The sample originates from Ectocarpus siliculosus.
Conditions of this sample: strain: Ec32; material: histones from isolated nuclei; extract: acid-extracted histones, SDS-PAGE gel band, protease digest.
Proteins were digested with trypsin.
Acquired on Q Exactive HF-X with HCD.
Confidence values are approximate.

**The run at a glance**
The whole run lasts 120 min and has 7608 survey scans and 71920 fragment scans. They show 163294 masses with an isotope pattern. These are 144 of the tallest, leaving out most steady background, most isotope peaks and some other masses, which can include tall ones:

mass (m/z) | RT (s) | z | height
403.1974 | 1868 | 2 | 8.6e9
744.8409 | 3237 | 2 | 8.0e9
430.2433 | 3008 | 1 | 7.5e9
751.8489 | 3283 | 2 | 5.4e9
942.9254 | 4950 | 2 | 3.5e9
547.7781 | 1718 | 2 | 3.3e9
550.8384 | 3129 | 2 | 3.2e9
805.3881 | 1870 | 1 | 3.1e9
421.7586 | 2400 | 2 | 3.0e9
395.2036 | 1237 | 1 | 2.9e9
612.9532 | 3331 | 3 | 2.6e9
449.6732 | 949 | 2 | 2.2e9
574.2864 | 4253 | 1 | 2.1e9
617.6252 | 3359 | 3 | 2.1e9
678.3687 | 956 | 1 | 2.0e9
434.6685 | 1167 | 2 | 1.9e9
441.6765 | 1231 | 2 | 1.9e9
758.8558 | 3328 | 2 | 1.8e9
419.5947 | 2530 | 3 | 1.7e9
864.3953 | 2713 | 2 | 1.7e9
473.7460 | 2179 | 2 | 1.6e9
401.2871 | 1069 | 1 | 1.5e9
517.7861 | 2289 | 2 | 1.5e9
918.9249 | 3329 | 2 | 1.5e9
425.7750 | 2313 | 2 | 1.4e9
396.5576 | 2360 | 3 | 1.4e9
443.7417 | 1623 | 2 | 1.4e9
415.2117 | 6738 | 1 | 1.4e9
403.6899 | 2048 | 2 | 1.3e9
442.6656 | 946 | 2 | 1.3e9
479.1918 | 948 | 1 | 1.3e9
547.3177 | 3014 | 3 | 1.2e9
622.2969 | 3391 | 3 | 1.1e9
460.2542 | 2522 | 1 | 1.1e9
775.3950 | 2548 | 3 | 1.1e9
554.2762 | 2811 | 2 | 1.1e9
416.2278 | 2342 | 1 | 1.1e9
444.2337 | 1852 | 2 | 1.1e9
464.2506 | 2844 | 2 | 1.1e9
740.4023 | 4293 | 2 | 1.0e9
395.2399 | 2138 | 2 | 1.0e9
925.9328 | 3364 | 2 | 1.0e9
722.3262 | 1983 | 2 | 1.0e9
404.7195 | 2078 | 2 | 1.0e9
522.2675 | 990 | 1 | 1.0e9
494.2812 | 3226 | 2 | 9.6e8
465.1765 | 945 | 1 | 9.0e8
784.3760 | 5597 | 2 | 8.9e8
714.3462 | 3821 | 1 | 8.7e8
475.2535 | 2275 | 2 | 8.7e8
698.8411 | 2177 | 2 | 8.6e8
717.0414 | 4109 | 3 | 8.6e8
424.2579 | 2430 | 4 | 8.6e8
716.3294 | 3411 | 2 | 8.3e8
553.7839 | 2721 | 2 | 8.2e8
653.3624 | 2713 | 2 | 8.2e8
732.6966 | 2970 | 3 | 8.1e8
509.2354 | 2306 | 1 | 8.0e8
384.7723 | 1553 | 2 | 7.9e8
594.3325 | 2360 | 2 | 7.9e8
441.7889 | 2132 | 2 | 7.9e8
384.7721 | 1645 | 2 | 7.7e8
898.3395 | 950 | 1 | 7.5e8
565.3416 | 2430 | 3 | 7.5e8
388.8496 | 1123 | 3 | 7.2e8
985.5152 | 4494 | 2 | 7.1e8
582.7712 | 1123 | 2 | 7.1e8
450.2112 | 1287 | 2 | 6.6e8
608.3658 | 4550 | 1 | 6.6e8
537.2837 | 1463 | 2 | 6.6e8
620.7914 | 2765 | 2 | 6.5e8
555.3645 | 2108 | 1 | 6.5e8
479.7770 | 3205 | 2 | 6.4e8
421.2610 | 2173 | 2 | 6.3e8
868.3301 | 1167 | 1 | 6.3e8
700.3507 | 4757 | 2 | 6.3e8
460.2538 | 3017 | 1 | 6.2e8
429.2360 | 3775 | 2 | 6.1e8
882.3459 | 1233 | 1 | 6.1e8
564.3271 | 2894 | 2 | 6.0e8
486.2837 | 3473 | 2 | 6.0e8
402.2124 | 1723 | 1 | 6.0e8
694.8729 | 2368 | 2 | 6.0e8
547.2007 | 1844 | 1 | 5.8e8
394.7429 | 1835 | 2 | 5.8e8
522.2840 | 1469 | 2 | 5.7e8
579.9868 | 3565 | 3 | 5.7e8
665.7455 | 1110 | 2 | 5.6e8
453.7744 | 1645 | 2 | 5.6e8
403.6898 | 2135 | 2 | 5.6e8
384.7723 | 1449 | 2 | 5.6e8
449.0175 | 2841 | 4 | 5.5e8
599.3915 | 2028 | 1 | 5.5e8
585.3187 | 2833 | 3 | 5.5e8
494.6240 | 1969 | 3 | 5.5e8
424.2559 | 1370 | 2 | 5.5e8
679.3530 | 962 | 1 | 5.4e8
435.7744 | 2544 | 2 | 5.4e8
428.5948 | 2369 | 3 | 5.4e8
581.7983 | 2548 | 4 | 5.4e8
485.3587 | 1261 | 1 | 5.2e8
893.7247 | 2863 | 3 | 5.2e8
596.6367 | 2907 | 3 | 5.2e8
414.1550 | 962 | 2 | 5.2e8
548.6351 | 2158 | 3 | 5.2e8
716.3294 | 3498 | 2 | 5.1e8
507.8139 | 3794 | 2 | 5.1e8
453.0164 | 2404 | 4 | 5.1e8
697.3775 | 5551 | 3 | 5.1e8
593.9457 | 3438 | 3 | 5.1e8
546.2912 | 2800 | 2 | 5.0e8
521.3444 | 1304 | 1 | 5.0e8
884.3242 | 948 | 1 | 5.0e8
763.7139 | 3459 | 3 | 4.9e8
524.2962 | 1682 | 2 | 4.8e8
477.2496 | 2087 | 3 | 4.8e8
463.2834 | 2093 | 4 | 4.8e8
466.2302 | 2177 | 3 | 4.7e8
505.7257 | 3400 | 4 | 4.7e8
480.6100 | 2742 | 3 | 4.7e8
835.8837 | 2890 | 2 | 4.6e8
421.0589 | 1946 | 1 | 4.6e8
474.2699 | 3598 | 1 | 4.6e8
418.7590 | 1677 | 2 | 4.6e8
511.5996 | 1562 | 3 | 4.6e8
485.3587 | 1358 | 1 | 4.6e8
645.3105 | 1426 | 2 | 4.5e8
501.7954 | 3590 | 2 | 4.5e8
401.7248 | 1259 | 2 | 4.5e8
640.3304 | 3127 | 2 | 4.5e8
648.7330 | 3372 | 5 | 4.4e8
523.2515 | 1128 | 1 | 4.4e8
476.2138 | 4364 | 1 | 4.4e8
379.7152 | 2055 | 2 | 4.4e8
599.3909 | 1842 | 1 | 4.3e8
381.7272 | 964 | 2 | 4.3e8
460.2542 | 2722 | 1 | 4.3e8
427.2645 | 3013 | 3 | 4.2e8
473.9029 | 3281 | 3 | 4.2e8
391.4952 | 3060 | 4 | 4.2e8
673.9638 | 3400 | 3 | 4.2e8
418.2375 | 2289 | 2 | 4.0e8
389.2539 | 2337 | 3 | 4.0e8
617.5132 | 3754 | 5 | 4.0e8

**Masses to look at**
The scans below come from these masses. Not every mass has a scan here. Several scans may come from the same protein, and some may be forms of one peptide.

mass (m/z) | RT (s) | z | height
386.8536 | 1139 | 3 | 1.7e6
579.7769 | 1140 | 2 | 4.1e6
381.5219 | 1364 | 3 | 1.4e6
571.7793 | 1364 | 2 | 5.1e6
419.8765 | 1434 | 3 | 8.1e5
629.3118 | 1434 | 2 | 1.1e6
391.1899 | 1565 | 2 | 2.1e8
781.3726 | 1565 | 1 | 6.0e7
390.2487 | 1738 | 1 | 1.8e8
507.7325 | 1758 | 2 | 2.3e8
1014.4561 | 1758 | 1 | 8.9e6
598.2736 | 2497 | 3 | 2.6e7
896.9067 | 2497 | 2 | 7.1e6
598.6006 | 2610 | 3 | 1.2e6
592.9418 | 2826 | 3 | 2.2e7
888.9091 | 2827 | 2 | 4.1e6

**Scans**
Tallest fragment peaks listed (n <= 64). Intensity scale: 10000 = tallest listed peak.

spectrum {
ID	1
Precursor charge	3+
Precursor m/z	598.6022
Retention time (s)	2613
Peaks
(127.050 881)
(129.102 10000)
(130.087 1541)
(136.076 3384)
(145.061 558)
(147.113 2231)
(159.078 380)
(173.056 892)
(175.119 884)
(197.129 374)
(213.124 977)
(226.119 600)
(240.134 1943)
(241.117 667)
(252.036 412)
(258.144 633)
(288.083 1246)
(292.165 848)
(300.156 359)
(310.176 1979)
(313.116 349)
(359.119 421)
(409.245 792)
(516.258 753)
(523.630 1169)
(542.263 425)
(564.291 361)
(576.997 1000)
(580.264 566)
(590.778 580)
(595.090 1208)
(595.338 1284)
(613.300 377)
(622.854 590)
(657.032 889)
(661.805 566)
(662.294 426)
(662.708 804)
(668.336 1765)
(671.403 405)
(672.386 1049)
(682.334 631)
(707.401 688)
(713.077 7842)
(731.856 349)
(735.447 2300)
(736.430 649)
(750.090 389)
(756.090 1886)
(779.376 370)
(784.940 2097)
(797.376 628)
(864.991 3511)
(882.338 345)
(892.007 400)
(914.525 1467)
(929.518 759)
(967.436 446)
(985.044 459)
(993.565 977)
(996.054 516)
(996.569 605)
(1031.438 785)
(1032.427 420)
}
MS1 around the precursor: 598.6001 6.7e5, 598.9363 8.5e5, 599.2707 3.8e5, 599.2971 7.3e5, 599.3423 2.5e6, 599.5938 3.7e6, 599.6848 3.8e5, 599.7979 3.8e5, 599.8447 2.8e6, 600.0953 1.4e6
Peptide matches:
- GDDALYKSSDQ[Deamidated]AFM[Oxidation]TK (prob. 0.95)
From: Extrinsic protein in photosystem II (Esi_0099_0089, D8LUC2)
Ions assigned:
ion	m/z
y1	147.113
y4	542.263
y5	613.300
y9	1031.438
y10^2+	580.264
y11^2+	661.805
b2	173.056
b3	288.083
b4	359.119
y1-H2O	129.102
y1-NH3	130.087
y9-CH4SO	967.436
a2	145.061
immonium Y	136.076

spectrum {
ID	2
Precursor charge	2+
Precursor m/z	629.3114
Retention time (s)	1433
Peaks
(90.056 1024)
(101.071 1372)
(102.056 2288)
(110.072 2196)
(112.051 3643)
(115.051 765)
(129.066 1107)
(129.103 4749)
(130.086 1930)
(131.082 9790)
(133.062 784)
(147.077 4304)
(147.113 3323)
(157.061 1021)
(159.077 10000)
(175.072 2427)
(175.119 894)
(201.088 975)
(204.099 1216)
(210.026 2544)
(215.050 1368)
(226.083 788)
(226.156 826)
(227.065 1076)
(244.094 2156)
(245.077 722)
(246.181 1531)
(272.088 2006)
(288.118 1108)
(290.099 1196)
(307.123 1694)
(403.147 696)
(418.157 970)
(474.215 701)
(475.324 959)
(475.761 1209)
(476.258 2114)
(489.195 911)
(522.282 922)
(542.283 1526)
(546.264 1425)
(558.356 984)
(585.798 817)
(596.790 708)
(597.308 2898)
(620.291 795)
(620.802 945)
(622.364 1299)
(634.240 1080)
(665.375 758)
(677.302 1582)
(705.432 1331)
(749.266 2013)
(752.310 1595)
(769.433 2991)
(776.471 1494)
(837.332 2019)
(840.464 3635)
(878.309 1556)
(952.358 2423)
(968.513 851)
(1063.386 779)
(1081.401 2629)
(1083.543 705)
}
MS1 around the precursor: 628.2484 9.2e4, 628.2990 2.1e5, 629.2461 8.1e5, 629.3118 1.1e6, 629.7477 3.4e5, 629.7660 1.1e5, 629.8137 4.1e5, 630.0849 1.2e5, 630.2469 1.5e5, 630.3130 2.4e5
Peptide matches:
- SSDQAFM[Oxidation]TKVK (prob. 0.99)
From: Extrinsic protein in photosystem II (Esi_0099_0089, D8LUC2)
Ions assigned:
ion	m/z
y1	147.113
y2	246.181
y4	475.324
y5	622.364
y6	769.433
y7	840.464
y8	968.513
y9	1083.543
y9^2+	542.283
y10^2+	585.798
b2	175.072
b3	290.099
b4	418.157
b5	489.195
y1-H2O	129.103
y1-NH3	130.086
y6-CH4SO	705.432
y7-CH4SO	776.471
y8-H2O^2+	475.761
y8-NH3^2+	476.258
b2-H2O	157.061
b3-H2O	272.088
a2	147.077
prec-CH4SO^2+	597.308
prec-NH3^2+	620.802
immonium Q	101.071

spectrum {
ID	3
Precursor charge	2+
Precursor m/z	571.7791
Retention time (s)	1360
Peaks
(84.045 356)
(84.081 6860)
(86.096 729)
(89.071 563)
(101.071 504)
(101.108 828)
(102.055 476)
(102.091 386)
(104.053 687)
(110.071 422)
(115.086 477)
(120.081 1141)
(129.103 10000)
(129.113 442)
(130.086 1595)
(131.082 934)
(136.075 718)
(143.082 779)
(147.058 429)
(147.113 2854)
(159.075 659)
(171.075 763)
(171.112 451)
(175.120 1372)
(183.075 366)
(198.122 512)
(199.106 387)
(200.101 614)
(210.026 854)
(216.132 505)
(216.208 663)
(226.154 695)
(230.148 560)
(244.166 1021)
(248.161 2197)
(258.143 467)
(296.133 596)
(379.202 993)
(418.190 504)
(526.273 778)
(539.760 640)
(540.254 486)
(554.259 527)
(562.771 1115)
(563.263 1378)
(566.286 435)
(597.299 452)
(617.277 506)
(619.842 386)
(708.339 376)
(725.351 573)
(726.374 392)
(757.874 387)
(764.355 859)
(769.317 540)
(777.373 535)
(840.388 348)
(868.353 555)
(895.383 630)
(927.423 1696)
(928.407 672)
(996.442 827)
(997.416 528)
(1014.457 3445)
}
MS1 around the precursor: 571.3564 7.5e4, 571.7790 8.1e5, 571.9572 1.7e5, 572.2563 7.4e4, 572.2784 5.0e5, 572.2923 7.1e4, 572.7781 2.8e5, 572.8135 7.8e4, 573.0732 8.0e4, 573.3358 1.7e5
Peptide matches:
- KSSDQAFMTK (prob. 0.99)
From: Extrinsic protein in photosystem II (Esi_0099_0089, D8LUC2)
Ions assigned:
ion	m/z
y1	147.113
y2	248.161
y3	379.202
y4	526.273
y5	597.299
y6	725.351
y7	840.388
y8	927.423
y9	1014.457
b2	216.132
b4	418.190
b6	617.277
b7	764.355
b8	895.383
b9	996.442
y1-H2O	129.103
y1-NH3	130.086
y2-H2O	230.148
y6-NH3	708.339
y9-NH3	997.416
b2-H2O	198.122
b2-NH3	199.106
a1	101.108
prec-H2O^2+	562.771
prec-NH3^2+	563.263
int(QA)	200.101
immonium Q-NH3	84.045
immonium K-NH3	84.081
immonium Q	101.071
immonium M	104.053
immonium F	120.081

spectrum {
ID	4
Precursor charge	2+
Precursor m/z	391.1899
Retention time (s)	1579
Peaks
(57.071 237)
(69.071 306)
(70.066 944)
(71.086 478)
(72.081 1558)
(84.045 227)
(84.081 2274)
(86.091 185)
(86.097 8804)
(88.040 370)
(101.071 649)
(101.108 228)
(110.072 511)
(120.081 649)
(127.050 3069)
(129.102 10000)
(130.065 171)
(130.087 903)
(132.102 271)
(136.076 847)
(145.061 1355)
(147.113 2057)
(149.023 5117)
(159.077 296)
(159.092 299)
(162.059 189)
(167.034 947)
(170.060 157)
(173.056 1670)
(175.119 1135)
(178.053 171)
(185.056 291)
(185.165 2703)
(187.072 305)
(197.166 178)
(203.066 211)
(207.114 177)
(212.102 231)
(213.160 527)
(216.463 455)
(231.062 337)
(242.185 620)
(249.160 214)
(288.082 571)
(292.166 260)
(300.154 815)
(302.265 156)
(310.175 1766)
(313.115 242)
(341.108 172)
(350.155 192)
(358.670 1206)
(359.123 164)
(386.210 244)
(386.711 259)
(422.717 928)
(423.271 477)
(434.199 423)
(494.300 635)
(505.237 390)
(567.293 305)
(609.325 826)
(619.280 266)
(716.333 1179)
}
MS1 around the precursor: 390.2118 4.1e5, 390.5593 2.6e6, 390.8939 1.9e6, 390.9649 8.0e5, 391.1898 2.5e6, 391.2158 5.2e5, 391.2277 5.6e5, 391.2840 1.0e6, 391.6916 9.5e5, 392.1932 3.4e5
Against scan 1, the neutral mass is about 1012.42 Da lighter. Recurring here: scan 1's b2, b3, b4 and y1.
Peptide matches:
- GDDALYK (prob. 0.95)
From: Extrinsic protein in photosystem II (Esi_0099_0089, D8LUC2)
Ions assigned:
ion	m/z
y1	147.113
y2	310.175
y4	494.300
y5	609.325
b2	173.056
b3	288.082
b4	359.123
y1-H2O	129.102
y1-NH3	130.087
y2-H2O	292.166
b4-H2O	341.108
a2	145.061
int(DAL)	300.154
immonium K-NH3	84.081
immonium L/I	86.097
immonium D	88.040
immonium K	101.108
immonium Y	136.076
Probable second peptide in the scan: IVLKPNAGSDR (3+), giving y1 175.119, b2 213.160, y4 434.199, y5 505.237, y6 619.280, y7 716.333

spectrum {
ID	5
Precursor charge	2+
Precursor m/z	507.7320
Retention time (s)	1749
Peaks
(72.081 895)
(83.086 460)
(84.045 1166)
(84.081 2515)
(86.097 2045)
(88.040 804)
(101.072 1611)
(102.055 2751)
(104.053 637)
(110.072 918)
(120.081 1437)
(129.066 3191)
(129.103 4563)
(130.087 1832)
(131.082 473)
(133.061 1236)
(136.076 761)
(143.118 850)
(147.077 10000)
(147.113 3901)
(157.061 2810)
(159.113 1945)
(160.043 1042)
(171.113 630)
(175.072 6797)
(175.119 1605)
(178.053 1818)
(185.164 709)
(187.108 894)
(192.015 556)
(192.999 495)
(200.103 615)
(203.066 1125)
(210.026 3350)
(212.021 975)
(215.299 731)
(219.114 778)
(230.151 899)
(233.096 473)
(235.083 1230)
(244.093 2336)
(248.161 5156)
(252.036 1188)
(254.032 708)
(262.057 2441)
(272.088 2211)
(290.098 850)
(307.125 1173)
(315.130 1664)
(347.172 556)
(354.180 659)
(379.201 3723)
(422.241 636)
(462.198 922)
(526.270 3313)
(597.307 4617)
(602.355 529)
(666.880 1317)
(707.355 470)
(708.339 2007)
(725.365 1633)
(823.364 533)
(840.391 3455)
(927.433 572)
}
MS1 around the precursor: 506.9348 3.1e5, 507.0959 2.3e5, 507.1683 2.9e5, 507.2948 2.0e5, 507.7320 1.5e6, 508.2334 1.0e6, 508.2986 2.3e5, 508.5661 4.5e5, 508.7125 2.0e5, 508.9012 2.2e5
Compared with scan 3, the neutral mass is about 128.09 Da lighter. Recurring here: that scan's y1, y2, y3, y4, y5, y6, y7 and y8. Moved by the same mass: scan 3's b4 to 290.098 (b3 here).
Peptide matches:
- SSDQAFMTK (prob. 0.99)
From: Extrinsic protein in photosystem II (Esi_0099_0089, D8LUC2)
Ions assigned:
ion	m/z
y1	147.113
y2	248.161
y3	379.201
y4	526.270
y5	597.307
y6	725.365
y7	840.391
y8	927.433
b2	175.072
b3	290.098
y1-H2O	129.103
y1-NH3	130.087
y2-H2O	230.151
y6-H2O	707.355
y6-NH3	708.339
y6-H2O^2+	354.180
y7-NH3	823.364
b2-H2O	157.061
b3-H2O	272.088
a2	147.077
int(QA)	200.103
int(SD)	203.066
int(AF)	219.114
int(MT)	233.096
int(DQ)	244.093
int(DQA)	315.130
int(QAF)	347.172
int(DQAF)	462.198
immonium Q-NH3	84.045
immonium K-NH3	84.081
immonium D	88.040
immonium Q	101.072
immonium M	104.053
immonium F	120.081

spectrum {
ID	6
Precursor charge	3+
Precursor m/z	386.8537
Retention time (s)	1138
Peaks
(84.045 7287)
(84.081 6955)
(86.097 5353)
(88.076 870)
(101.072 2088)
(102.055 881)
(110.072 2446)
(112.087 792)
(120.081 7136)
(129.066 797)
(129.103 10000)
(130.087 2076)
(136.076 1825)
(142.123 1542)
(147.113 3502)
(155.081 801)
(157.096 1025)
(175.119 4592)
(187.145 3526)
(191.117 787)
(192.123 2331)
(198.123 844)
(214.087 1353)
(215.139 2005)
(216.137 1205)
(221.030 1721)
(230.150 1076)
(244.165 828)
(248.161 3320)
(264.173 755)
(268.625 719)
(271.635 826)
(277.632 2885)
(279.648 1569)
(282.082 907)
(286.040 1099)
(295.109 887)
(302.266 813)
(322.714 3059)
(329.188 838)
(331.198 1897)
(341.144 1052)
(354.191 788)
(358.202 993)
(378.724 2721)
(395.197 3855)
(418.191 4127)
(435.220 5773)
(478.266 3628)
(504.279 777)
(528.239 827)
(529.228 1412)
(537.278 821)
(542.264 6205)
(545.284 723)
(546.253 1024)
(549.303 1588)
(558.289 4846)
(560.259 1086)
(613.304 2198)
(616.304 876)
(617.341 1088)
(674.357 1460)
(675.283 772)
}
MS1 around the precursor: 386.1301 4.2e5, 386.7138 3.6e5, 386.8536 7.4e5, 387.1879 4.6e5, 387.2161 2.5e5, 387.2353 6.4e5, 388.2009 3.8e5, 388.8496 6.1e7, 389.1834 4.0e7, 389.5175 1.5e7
Against scan 3, the neutral mass is about 16.00 Da heavier. Recurring here: that scan's b2, b4, y1 and y2. Moved by the same mass: scan 3's y3 to 395.197, y4 to 542.264, y5 to 613.304.
Peptide matches:
- KSSDQAFM[Oxidation]TK (prob. 0.99)
From: Extrinsic protein in photosystem II (Esi_0099_0089, D8LUC2)
Ions assigned:
ion	m/z
y1	147.113
y2	248.161
y3	395.197
y4	542.264
y4^2+	271.635
y5	613.304
b2	216.137
b4	418.191
b5	546.253
y1-H2O	129.103
y1-NH3	130.087
y2-H2O	230.150
y3-CH4SO	331.198
y4-CH4SO	478.266
y5-CH4SO	549.303
b2-H2O	198.123
b5-H2O	528.239
b5-NH3	529.228
immonium Q-NH3	84.045
immonium K-NH3	84.081
immonium Q	101.072
immonium F	120.081

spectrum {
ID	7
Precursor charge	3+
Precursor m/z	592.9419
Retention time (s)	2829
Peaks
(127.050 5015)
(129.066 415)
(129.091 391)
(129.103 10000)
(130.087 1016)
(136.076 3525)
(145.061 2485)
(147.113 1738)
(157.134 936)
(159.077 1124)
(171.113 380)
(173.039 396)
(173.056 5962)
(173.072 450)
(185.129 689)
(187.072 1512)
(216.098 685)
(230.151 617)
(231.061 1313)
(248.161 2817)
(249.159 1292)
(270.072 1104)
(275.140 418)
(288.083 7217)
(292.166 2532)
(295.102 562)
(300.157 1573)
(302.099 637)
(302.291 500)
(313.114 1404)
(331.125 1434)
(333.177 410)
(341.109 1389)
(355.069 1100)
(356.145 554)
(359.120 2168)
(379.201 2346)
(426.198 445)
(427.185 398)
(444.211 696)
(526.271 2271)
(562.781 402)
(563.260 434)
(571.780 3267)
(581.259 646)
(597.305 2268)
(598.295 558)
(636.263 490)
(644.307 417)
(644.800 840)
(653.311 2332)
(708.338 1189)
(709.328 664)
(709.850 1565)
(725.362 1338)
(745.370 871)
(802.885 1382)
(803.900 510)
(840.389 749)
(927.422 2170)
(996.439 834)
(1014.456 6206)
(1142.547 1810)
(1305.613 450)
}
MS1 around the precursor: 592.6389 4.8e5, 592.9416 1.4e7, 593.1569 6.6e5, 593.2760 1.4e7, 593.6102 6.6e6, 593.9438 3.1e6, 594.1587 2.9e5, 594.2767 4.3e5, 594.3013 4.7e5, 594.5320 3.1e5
Compared with scan 3, this peptide measures about 634.26 Da heavier. Shared peaks include that scan's y2, y3, y4, y5, y6, y7, y8 and y9.
Peptide matches:
- GDDALYKSSDQAFMTK (prob. 0.99)
From: Extrinsic protein in photosystem II (Esi_0099_0089, D8LUC2)
Ions assigned:
ion	m/z
y1	147.113
y2	248.161
y3	379.201
y4	526.271
y5	597.305
y6	725.362
y7	840.389
y8	927.422
y9	1014.456
y10	1142.547
y10^2+	571.780
y11	1305.613
y11^2+	653.311
y12^2+	709.850
y13^2+	745.370
y14^2+	802.885
b2	173.056
b3	288.083
b4	359.120
y1-H2O	129.103
y1-NH3	130.087
y2-H2O	230.151
y6-NH3	708.338
y9-H2O	996.439
y10-NH3^2+	563.260
y11-H2O^2+	644.307
y11-NH3^2+	644.800
b3-H2O	270.072
b4-H2O	341.109
a2	145.061
a4	331.125
int(AL-CO)	157.134
int(DA-CO)	159.077
int(AL)	185.129
int(DA)	187.072
int(DD)	231.061
int(YK)	292.166
int(DAL)	300.157
int(DDA)	302.099
immonium Y	136.076

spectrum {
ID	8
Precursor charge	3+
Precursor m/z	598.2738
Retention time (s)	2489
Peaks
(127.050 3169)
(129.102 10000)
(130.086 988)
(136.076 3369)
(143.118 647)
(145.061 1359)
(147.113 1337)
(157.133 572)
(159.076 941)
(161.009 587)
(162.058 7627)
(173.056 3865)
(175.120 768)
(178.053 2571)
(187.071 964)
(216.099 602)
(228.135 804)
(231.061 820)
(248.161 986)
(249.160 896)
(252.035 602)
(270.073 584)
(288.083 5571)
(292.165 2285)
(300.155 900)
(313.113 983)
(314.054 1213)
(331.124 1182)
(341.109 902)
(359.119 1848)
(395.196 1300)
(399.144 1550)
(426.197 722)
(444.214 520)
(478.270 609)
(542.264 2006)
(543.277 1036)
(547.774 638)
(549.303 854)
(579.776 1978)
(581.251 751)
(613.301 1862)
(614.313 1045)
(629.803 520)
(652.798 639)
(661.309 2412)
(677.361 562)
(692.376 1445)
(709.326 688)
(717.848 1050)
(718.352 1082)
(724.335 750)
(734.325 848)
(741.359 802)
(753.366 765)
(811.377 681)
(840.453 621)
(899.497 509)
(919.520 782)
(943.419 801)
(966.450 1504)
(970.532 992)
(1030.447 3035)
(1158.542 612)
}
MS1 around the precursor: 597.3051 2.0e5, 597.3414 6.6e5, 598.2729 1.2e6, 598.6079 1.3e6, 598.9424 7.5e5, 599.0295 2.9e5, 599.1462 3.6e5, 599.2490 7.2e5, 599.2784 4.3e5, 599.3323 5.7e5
Compared with scan 1, the neutral mass is about 0.99 Da lighter. The peaks in common include scan 1's b2, b3, b4, y1, y4 and y5. Moved by the same mass, divided by the ion's charge: scan 1's y9 to 1030.447, y10^2+ to 579.776, y11^2+ to 661.309.
Peptide matches:
- GDDALYKSSDQAFM[Oxidation]TK (prob. 0.99)
From: Extrinsic protein in photosystem II (Esi_0099_0089, D8LUC2)
Ions assigned:
ion	m/z
y1	147.113
y2	248.161
y3	395.196
y4	542.264
y5	613.301
y6	741.359
y8	943.419
y9	1030.447
y10	1158.542
y10^2+	579.776
y11^2+	661.309
y12^2+	717.848
y13^2+	753.366
b2	173.056
b3	288.083
b4	359.119
y1-H2O	129.102
y1-NH3	130.086
y5-CH4SO	549.303
y6-CH4SO	677.361
y6-NH3	724.335
y9-CH4SO	966.450
y10-CH4SO^2+	547.774
y11-NH3^2+	652.798
b3-H2O	270.073
b4-H2O	341.109
a2	145.061
a4	331.124
int(DA-CO)	159.076
int(DA)	187.071
int(DD)	231.061
int(YK)	292.165
int(DAL)	300.155
immonium Y	136.076
y12^2+ isotope	718.352

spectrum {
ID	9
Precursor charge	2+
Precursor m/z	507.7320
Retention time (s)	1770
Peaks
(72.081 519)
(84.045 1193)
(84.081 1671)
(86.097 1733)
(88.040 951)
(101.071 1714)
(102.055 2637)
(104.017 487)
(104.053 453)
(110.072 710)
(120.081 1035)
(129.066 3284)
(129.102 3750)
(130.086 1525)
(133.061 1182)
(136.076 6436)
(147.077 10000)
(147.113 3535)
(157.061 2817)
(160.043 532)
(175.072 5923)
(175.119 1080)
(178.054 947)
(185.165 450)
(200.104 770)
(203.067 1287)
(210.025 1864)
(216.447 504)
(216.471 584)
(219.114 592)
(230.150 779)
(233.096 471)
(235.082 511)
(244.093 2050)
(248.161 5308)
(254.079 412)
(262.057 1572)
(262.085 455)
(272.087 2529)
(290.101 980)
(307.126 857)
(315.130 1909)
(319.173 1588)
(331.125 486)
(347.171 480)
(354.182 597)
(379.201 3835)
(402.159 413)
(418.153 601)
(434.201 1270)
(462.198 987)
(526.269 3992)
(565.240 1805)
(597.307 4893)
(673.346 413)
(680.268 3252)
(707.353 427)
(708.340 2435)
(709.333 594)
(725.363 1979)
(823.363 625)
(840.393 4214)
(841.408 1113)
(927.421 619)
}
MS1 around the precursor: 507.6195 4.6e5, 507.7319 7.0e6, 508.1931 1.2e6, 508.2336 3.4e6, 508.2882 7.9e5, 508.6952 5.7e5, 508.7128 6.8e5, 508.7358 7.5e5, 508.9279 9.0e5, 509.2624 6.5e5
The same precursor as scan 5 and at about the same time. Shared peaks include that scan's y1, y2, y3, y4, y5, y6, y7 and y8.
Peptide matches:
- SSDQAFMTK (prob. 0.99)
From: Extrinsic protein in photosystem II (Esi_0099_0089, D8LUC2)
Ions assigned:
ion	m/z
y1	147.113
y2	248.161
y3	379.201
y4	526.269
y5	597.307
y6	725.363
y7	840.393
y8	927.421
b2	175.072
b3	290.101
b4	418.153
y1-H2O	129.102
y1-NH3	130.086
y2-H2O	230.150
y6-H2O	707.353
y6-NH3	708.340
y6-H2O^2+	354.182
y7-NH3	823.363
b2-H2O	157.061
b3-H2O	272.087
a2	147.077
int(QA)	200.104
int(SD)	203.067
int(AF)	219.114
int(MT)	233.096
int(DQ)	244.093
int(DQA)	315.130
int(SDQ)	331.125
int(QAF)	347.171
int(DQAF)	462.198
immonium Q-NH3	84.045
immonium K-NH3	84.081
immonium D	88.040
immonium Q	101.071
immonium M	104.053
immonium F	120.081
Probable second peptide in the scan: DGYDMDGSR (2+), giving y1 175.119, y3 319.173, y4 434.201, y5 565.240, y6 680.268

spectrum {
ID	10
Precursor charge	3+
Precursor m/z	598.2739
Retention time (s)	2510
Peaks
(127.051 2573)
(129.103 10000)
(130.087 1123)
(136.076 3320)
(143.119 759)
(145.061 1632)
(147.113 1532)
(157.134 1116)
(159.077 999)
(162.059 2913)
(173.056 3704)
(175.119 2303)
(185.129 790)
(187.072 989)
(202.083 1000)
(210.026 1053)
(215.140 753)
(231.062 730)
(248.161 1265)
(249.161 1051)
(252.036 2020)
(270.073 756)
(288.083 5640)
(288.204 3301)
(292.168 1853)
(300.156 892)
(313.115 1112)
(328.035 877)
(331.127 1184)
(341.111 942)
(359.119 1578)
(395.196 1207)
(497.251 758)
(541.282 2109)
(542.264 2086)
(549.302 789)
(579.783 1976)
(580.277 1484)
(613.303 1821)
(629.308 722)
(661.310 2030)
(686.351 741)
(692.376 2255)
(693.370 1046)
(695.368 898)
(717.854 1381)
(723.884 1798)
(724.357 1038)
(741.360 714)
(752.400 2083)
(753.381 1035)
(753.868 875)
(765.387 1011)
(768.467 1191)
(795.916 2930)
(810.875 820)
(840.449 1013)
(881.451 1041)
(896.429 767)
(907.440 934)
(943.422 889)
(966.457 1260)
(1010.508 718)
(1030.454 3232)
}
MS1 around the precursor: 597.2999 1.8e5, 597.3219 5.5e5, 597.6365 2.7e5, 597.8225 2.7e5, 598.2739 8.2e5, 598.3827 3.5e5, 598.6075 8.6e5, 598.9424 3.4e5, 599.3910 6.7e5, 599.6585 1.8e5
The same precursor as scan 8 and at about the same time. The peaks in common include that scan's y4, y5, y6, y8, y9, y10^2+, y11^2+ and y12^2+.
Peptide matches:
- GDDALYKSSDQAFM[Oxidation]TK (prob. 0.99)
From: Extrinsic protein in photosystem II (Esi_0099_0089, D8LUC2)
Ions assigned:
ion	m/z
y1	147.113
y2	248.161
y3	395.196
y4	542.264
y5	613.303
y6	741.360
y8	943.422
y9	1030.454
y10^2+	579.783
y11^2+	661.310
y12^2+	717.854
b2	173.056
b3	288.083
b4	359.119
y1-H2O	129.103
y1-NH3	130.087
y5-CH4SO	549.302
y9-CH4SO	966.457
y11-CH4SO^2+	629.308
b3-H2O	270.073
b4-H2O	341.111
a2	145.061
a4	331.127
int(DAL)	300.156
immonium Y	136.076

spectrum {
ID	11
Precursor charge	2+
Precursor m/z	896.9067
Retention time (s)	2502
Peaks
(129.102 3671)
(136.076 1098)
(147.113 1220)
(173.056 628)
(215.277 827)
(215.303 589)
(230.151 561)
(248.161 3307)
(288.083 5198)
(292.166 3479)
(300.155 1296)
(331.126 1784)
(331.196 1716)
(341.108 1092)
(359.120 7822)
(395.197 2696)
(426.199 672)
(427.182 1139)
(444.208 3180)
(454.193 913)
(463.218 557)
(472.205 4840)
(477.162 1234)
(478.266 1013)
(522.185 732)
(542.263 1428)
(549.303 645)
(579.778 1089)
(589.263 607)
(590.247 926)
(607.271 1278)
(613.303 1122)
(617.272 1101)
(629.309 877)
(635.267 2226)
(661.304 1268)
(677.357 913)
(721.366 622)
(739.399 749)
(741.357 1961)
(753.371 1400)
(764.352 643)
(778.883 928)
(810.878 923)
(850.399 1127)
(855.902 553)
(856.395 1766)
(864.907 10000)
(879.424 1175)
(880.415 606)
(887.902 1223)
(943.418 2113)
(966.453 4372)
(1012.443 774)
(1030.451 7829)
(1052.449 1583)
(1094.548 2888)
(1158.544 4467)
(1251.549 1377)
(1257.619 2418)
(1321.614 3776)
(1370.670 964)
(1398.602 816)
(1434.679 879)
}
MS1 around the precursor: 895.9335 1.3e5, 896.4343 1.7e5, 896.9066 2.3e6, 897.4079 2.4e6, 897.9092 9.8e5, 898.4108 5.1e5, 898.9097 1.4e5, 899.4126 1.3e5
The same neutral mass as scan 8, in a different charge state and at about the same time. The peaks in common include scan 8's y5, y6, y8, y9, y10, y10^2+, y11^2+ and y13^2+.
Peptide matches:
- GDDALYKSSDQAFM[Oxidation]TK (prob. 0.99)
From: Extrinsic protein in photosystem II (Esi_0099_0089, D8LUC2)
Ions assigned:
ion	m/z
y1	147.113
y2	248.161
y3	395.197
y4	542.263
y5	613.303
y6	741.357
y7	856.395
y8	943.418
y9	1030.451
y10	1158.544
y10^2+	579.778
y11	1321.614
y11^2+	661.304
y12	1434.679
y13^2+	753.371
y14^2+	810.878
b2	173.056
b3	288.083
b4	359.120
b5	472.205
b6	635.267
b8	850.399
b10	1052.449
b12	1251.549
b13	1398.602
y1-H2O	129.102
y2-H2O	230.151
y3-CH4SO	331.196
y4-CH4SO	478.266
y5-CH4SO	549.303
y6-CH4SO	677.357
y8-CH4SO	879.424
y9-CH4SO	966.453
y9-H2O	1012.443
y10-CH4SO	1094.548
y11-CH4SO	1257.619
y11-CH4SO^2+	629.309
y13-CH4SO^2+	721.366
y14-CH4SO^2+	778.883
b4-H2O	341.108
b5-H2O	454.193
b12-H2O^2+	617.272
a4	331.126
a5	444.208
a6	607.271
prec-CH4SO^2+	864.907
prec-H2O^2+	887.902
int(YK)	292.166
int(DAL)	300.155
int(DALY)	463.218
immonium Y	136.076

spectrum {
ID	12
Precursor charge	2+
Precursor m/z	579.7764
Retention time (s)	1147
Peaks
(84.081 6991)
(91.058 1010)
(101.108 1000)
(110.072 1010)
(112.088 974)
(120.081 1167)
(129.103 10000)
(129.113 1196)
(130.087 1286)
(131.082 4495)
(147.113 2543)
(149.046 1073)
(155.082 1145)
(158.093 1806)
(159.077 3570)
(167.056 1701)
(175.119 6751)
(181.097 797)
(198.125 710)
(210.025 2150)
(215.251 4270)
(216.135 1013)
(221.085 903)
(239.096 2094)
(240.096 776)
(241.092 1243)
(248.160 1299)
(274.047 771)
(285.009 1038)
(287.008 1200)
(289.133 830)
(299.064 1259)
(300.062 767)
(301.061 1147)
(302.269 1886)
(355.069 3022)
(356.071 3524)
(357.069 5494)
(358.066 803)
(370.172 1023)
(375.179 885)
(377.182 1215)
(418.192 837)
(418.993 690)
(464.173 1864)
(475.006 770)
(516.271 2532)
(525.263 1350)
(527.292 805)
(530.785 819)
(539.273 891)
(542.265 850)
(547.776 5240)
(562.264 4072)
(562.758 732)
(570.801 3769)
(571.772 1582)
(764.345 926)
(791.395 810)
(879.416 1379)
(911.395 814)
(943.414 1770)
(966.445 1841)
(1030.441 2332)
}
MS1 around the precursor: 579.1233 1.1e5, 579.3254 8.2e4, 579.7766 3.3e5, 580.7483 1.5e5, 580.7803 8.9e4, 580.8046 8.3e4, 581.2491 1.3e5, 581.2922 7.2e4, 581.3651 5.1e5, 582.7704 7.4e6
Same neutral mass as scan 6, at another charge and at about the same time. Recurring here: that scan's b2, b4, y1, y2 and y4.
Peptide matches:
- KSSDQAFM[Oxidation]TK (prob. 0.90)
From: Extrinsic protein in photosystem II (Esi_0099_0089, D8LUC2)
Ions assigned:
ion	m/z
y1	147.113
y2	248.160
y4	542.265
y8	943.414
y9	1030.441
b2	216.135
b4	418.192
b7	764.345
b8	911.395
y1-H2O	129.103
y1-NH3	130.087
y3-H2O	377.182
y8-CH4SO	879.416
y9-CH4SO	966.445
b2-H2O	198.125
a1	101.108
prec-CH4SO^2+	547.776
immonium K-NH3	84.081
immonium F	120.081

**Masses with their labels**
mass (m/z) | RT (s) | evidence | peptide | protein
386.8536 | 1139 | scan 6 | KSSDQAFM[Oxidation]TK | Extrinsic protein in photosystem II (D8LUC2)
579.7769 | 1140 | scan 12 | KSSDQAFM[Oxidation]TK | Extrinsic protein in photosystem II (D8LUC2)
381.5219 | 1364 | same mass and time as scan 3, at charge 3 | KSSDQAFMTK | Extrinsic protein in photosystem II (D8LUC2)
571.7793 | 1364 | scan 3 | KSSDQAFMTK | Extrinsic protein in photosystem II (D8LUC2)
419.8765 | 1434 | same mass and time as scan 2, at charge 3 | SSDQAFM[Oxidation]TKVK | Extrinsic protein in photosystem II (D8LUC2)
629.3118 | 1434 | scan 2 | SSDQAFM[Oxidation]TKVK | Extrinsic protein in photosystem II (D8LUC2)
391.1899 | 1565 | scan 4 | GDDALYK | Extrinsic protein in photosystem II (D8LUC2)
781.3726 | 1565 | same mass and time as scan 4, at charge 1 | GDDALYK | Extrinsic protein in photosystem II (D8LUC2)
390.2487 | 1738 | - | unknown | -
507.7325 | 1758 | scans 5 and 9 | SSDQAFMTK | Extrinsic protein in photosystem II (D8LUC2)
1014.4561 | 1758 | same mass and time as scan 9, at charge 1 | SSDQAFMTK | Extrinsic protein in photosystem II (D8LUC2)
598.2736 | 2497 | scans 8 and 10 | GDDALYKSSDQAFM[Oxidation]TK | Extrinsic protein in photosystem II (D8LUC2)
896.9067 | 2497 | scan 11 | GDDALYKSSDQAFM[Oxidation]TK | Extrinsic protein in photosystem II (D8LUC2)
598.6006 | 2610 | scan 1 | GDDALYKSSDQ[Deamidated]AFM[Oxidation]TK | Extrinsic protein in photosystem II (D8LUC2)
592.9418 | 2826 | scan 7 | GDDALYKSSDQAFMTK | Extrinsic protein in photosystem II (D8LUC2)
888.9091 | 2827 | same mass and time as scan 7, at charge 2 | GDDALYKSSDQAFMTK | Extrinsic protein in photosystem II (D8LUC2)

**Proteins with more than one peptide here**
- Scans 1, 2, 3, 4, 5, 6, 7, 8, 9, 10, 11 and 12: 5 peptides of Extrinsic protein in photosystem II (Esi_0099_0089, D8LUC2). These scans cover residues 101-118 of its 213 residues.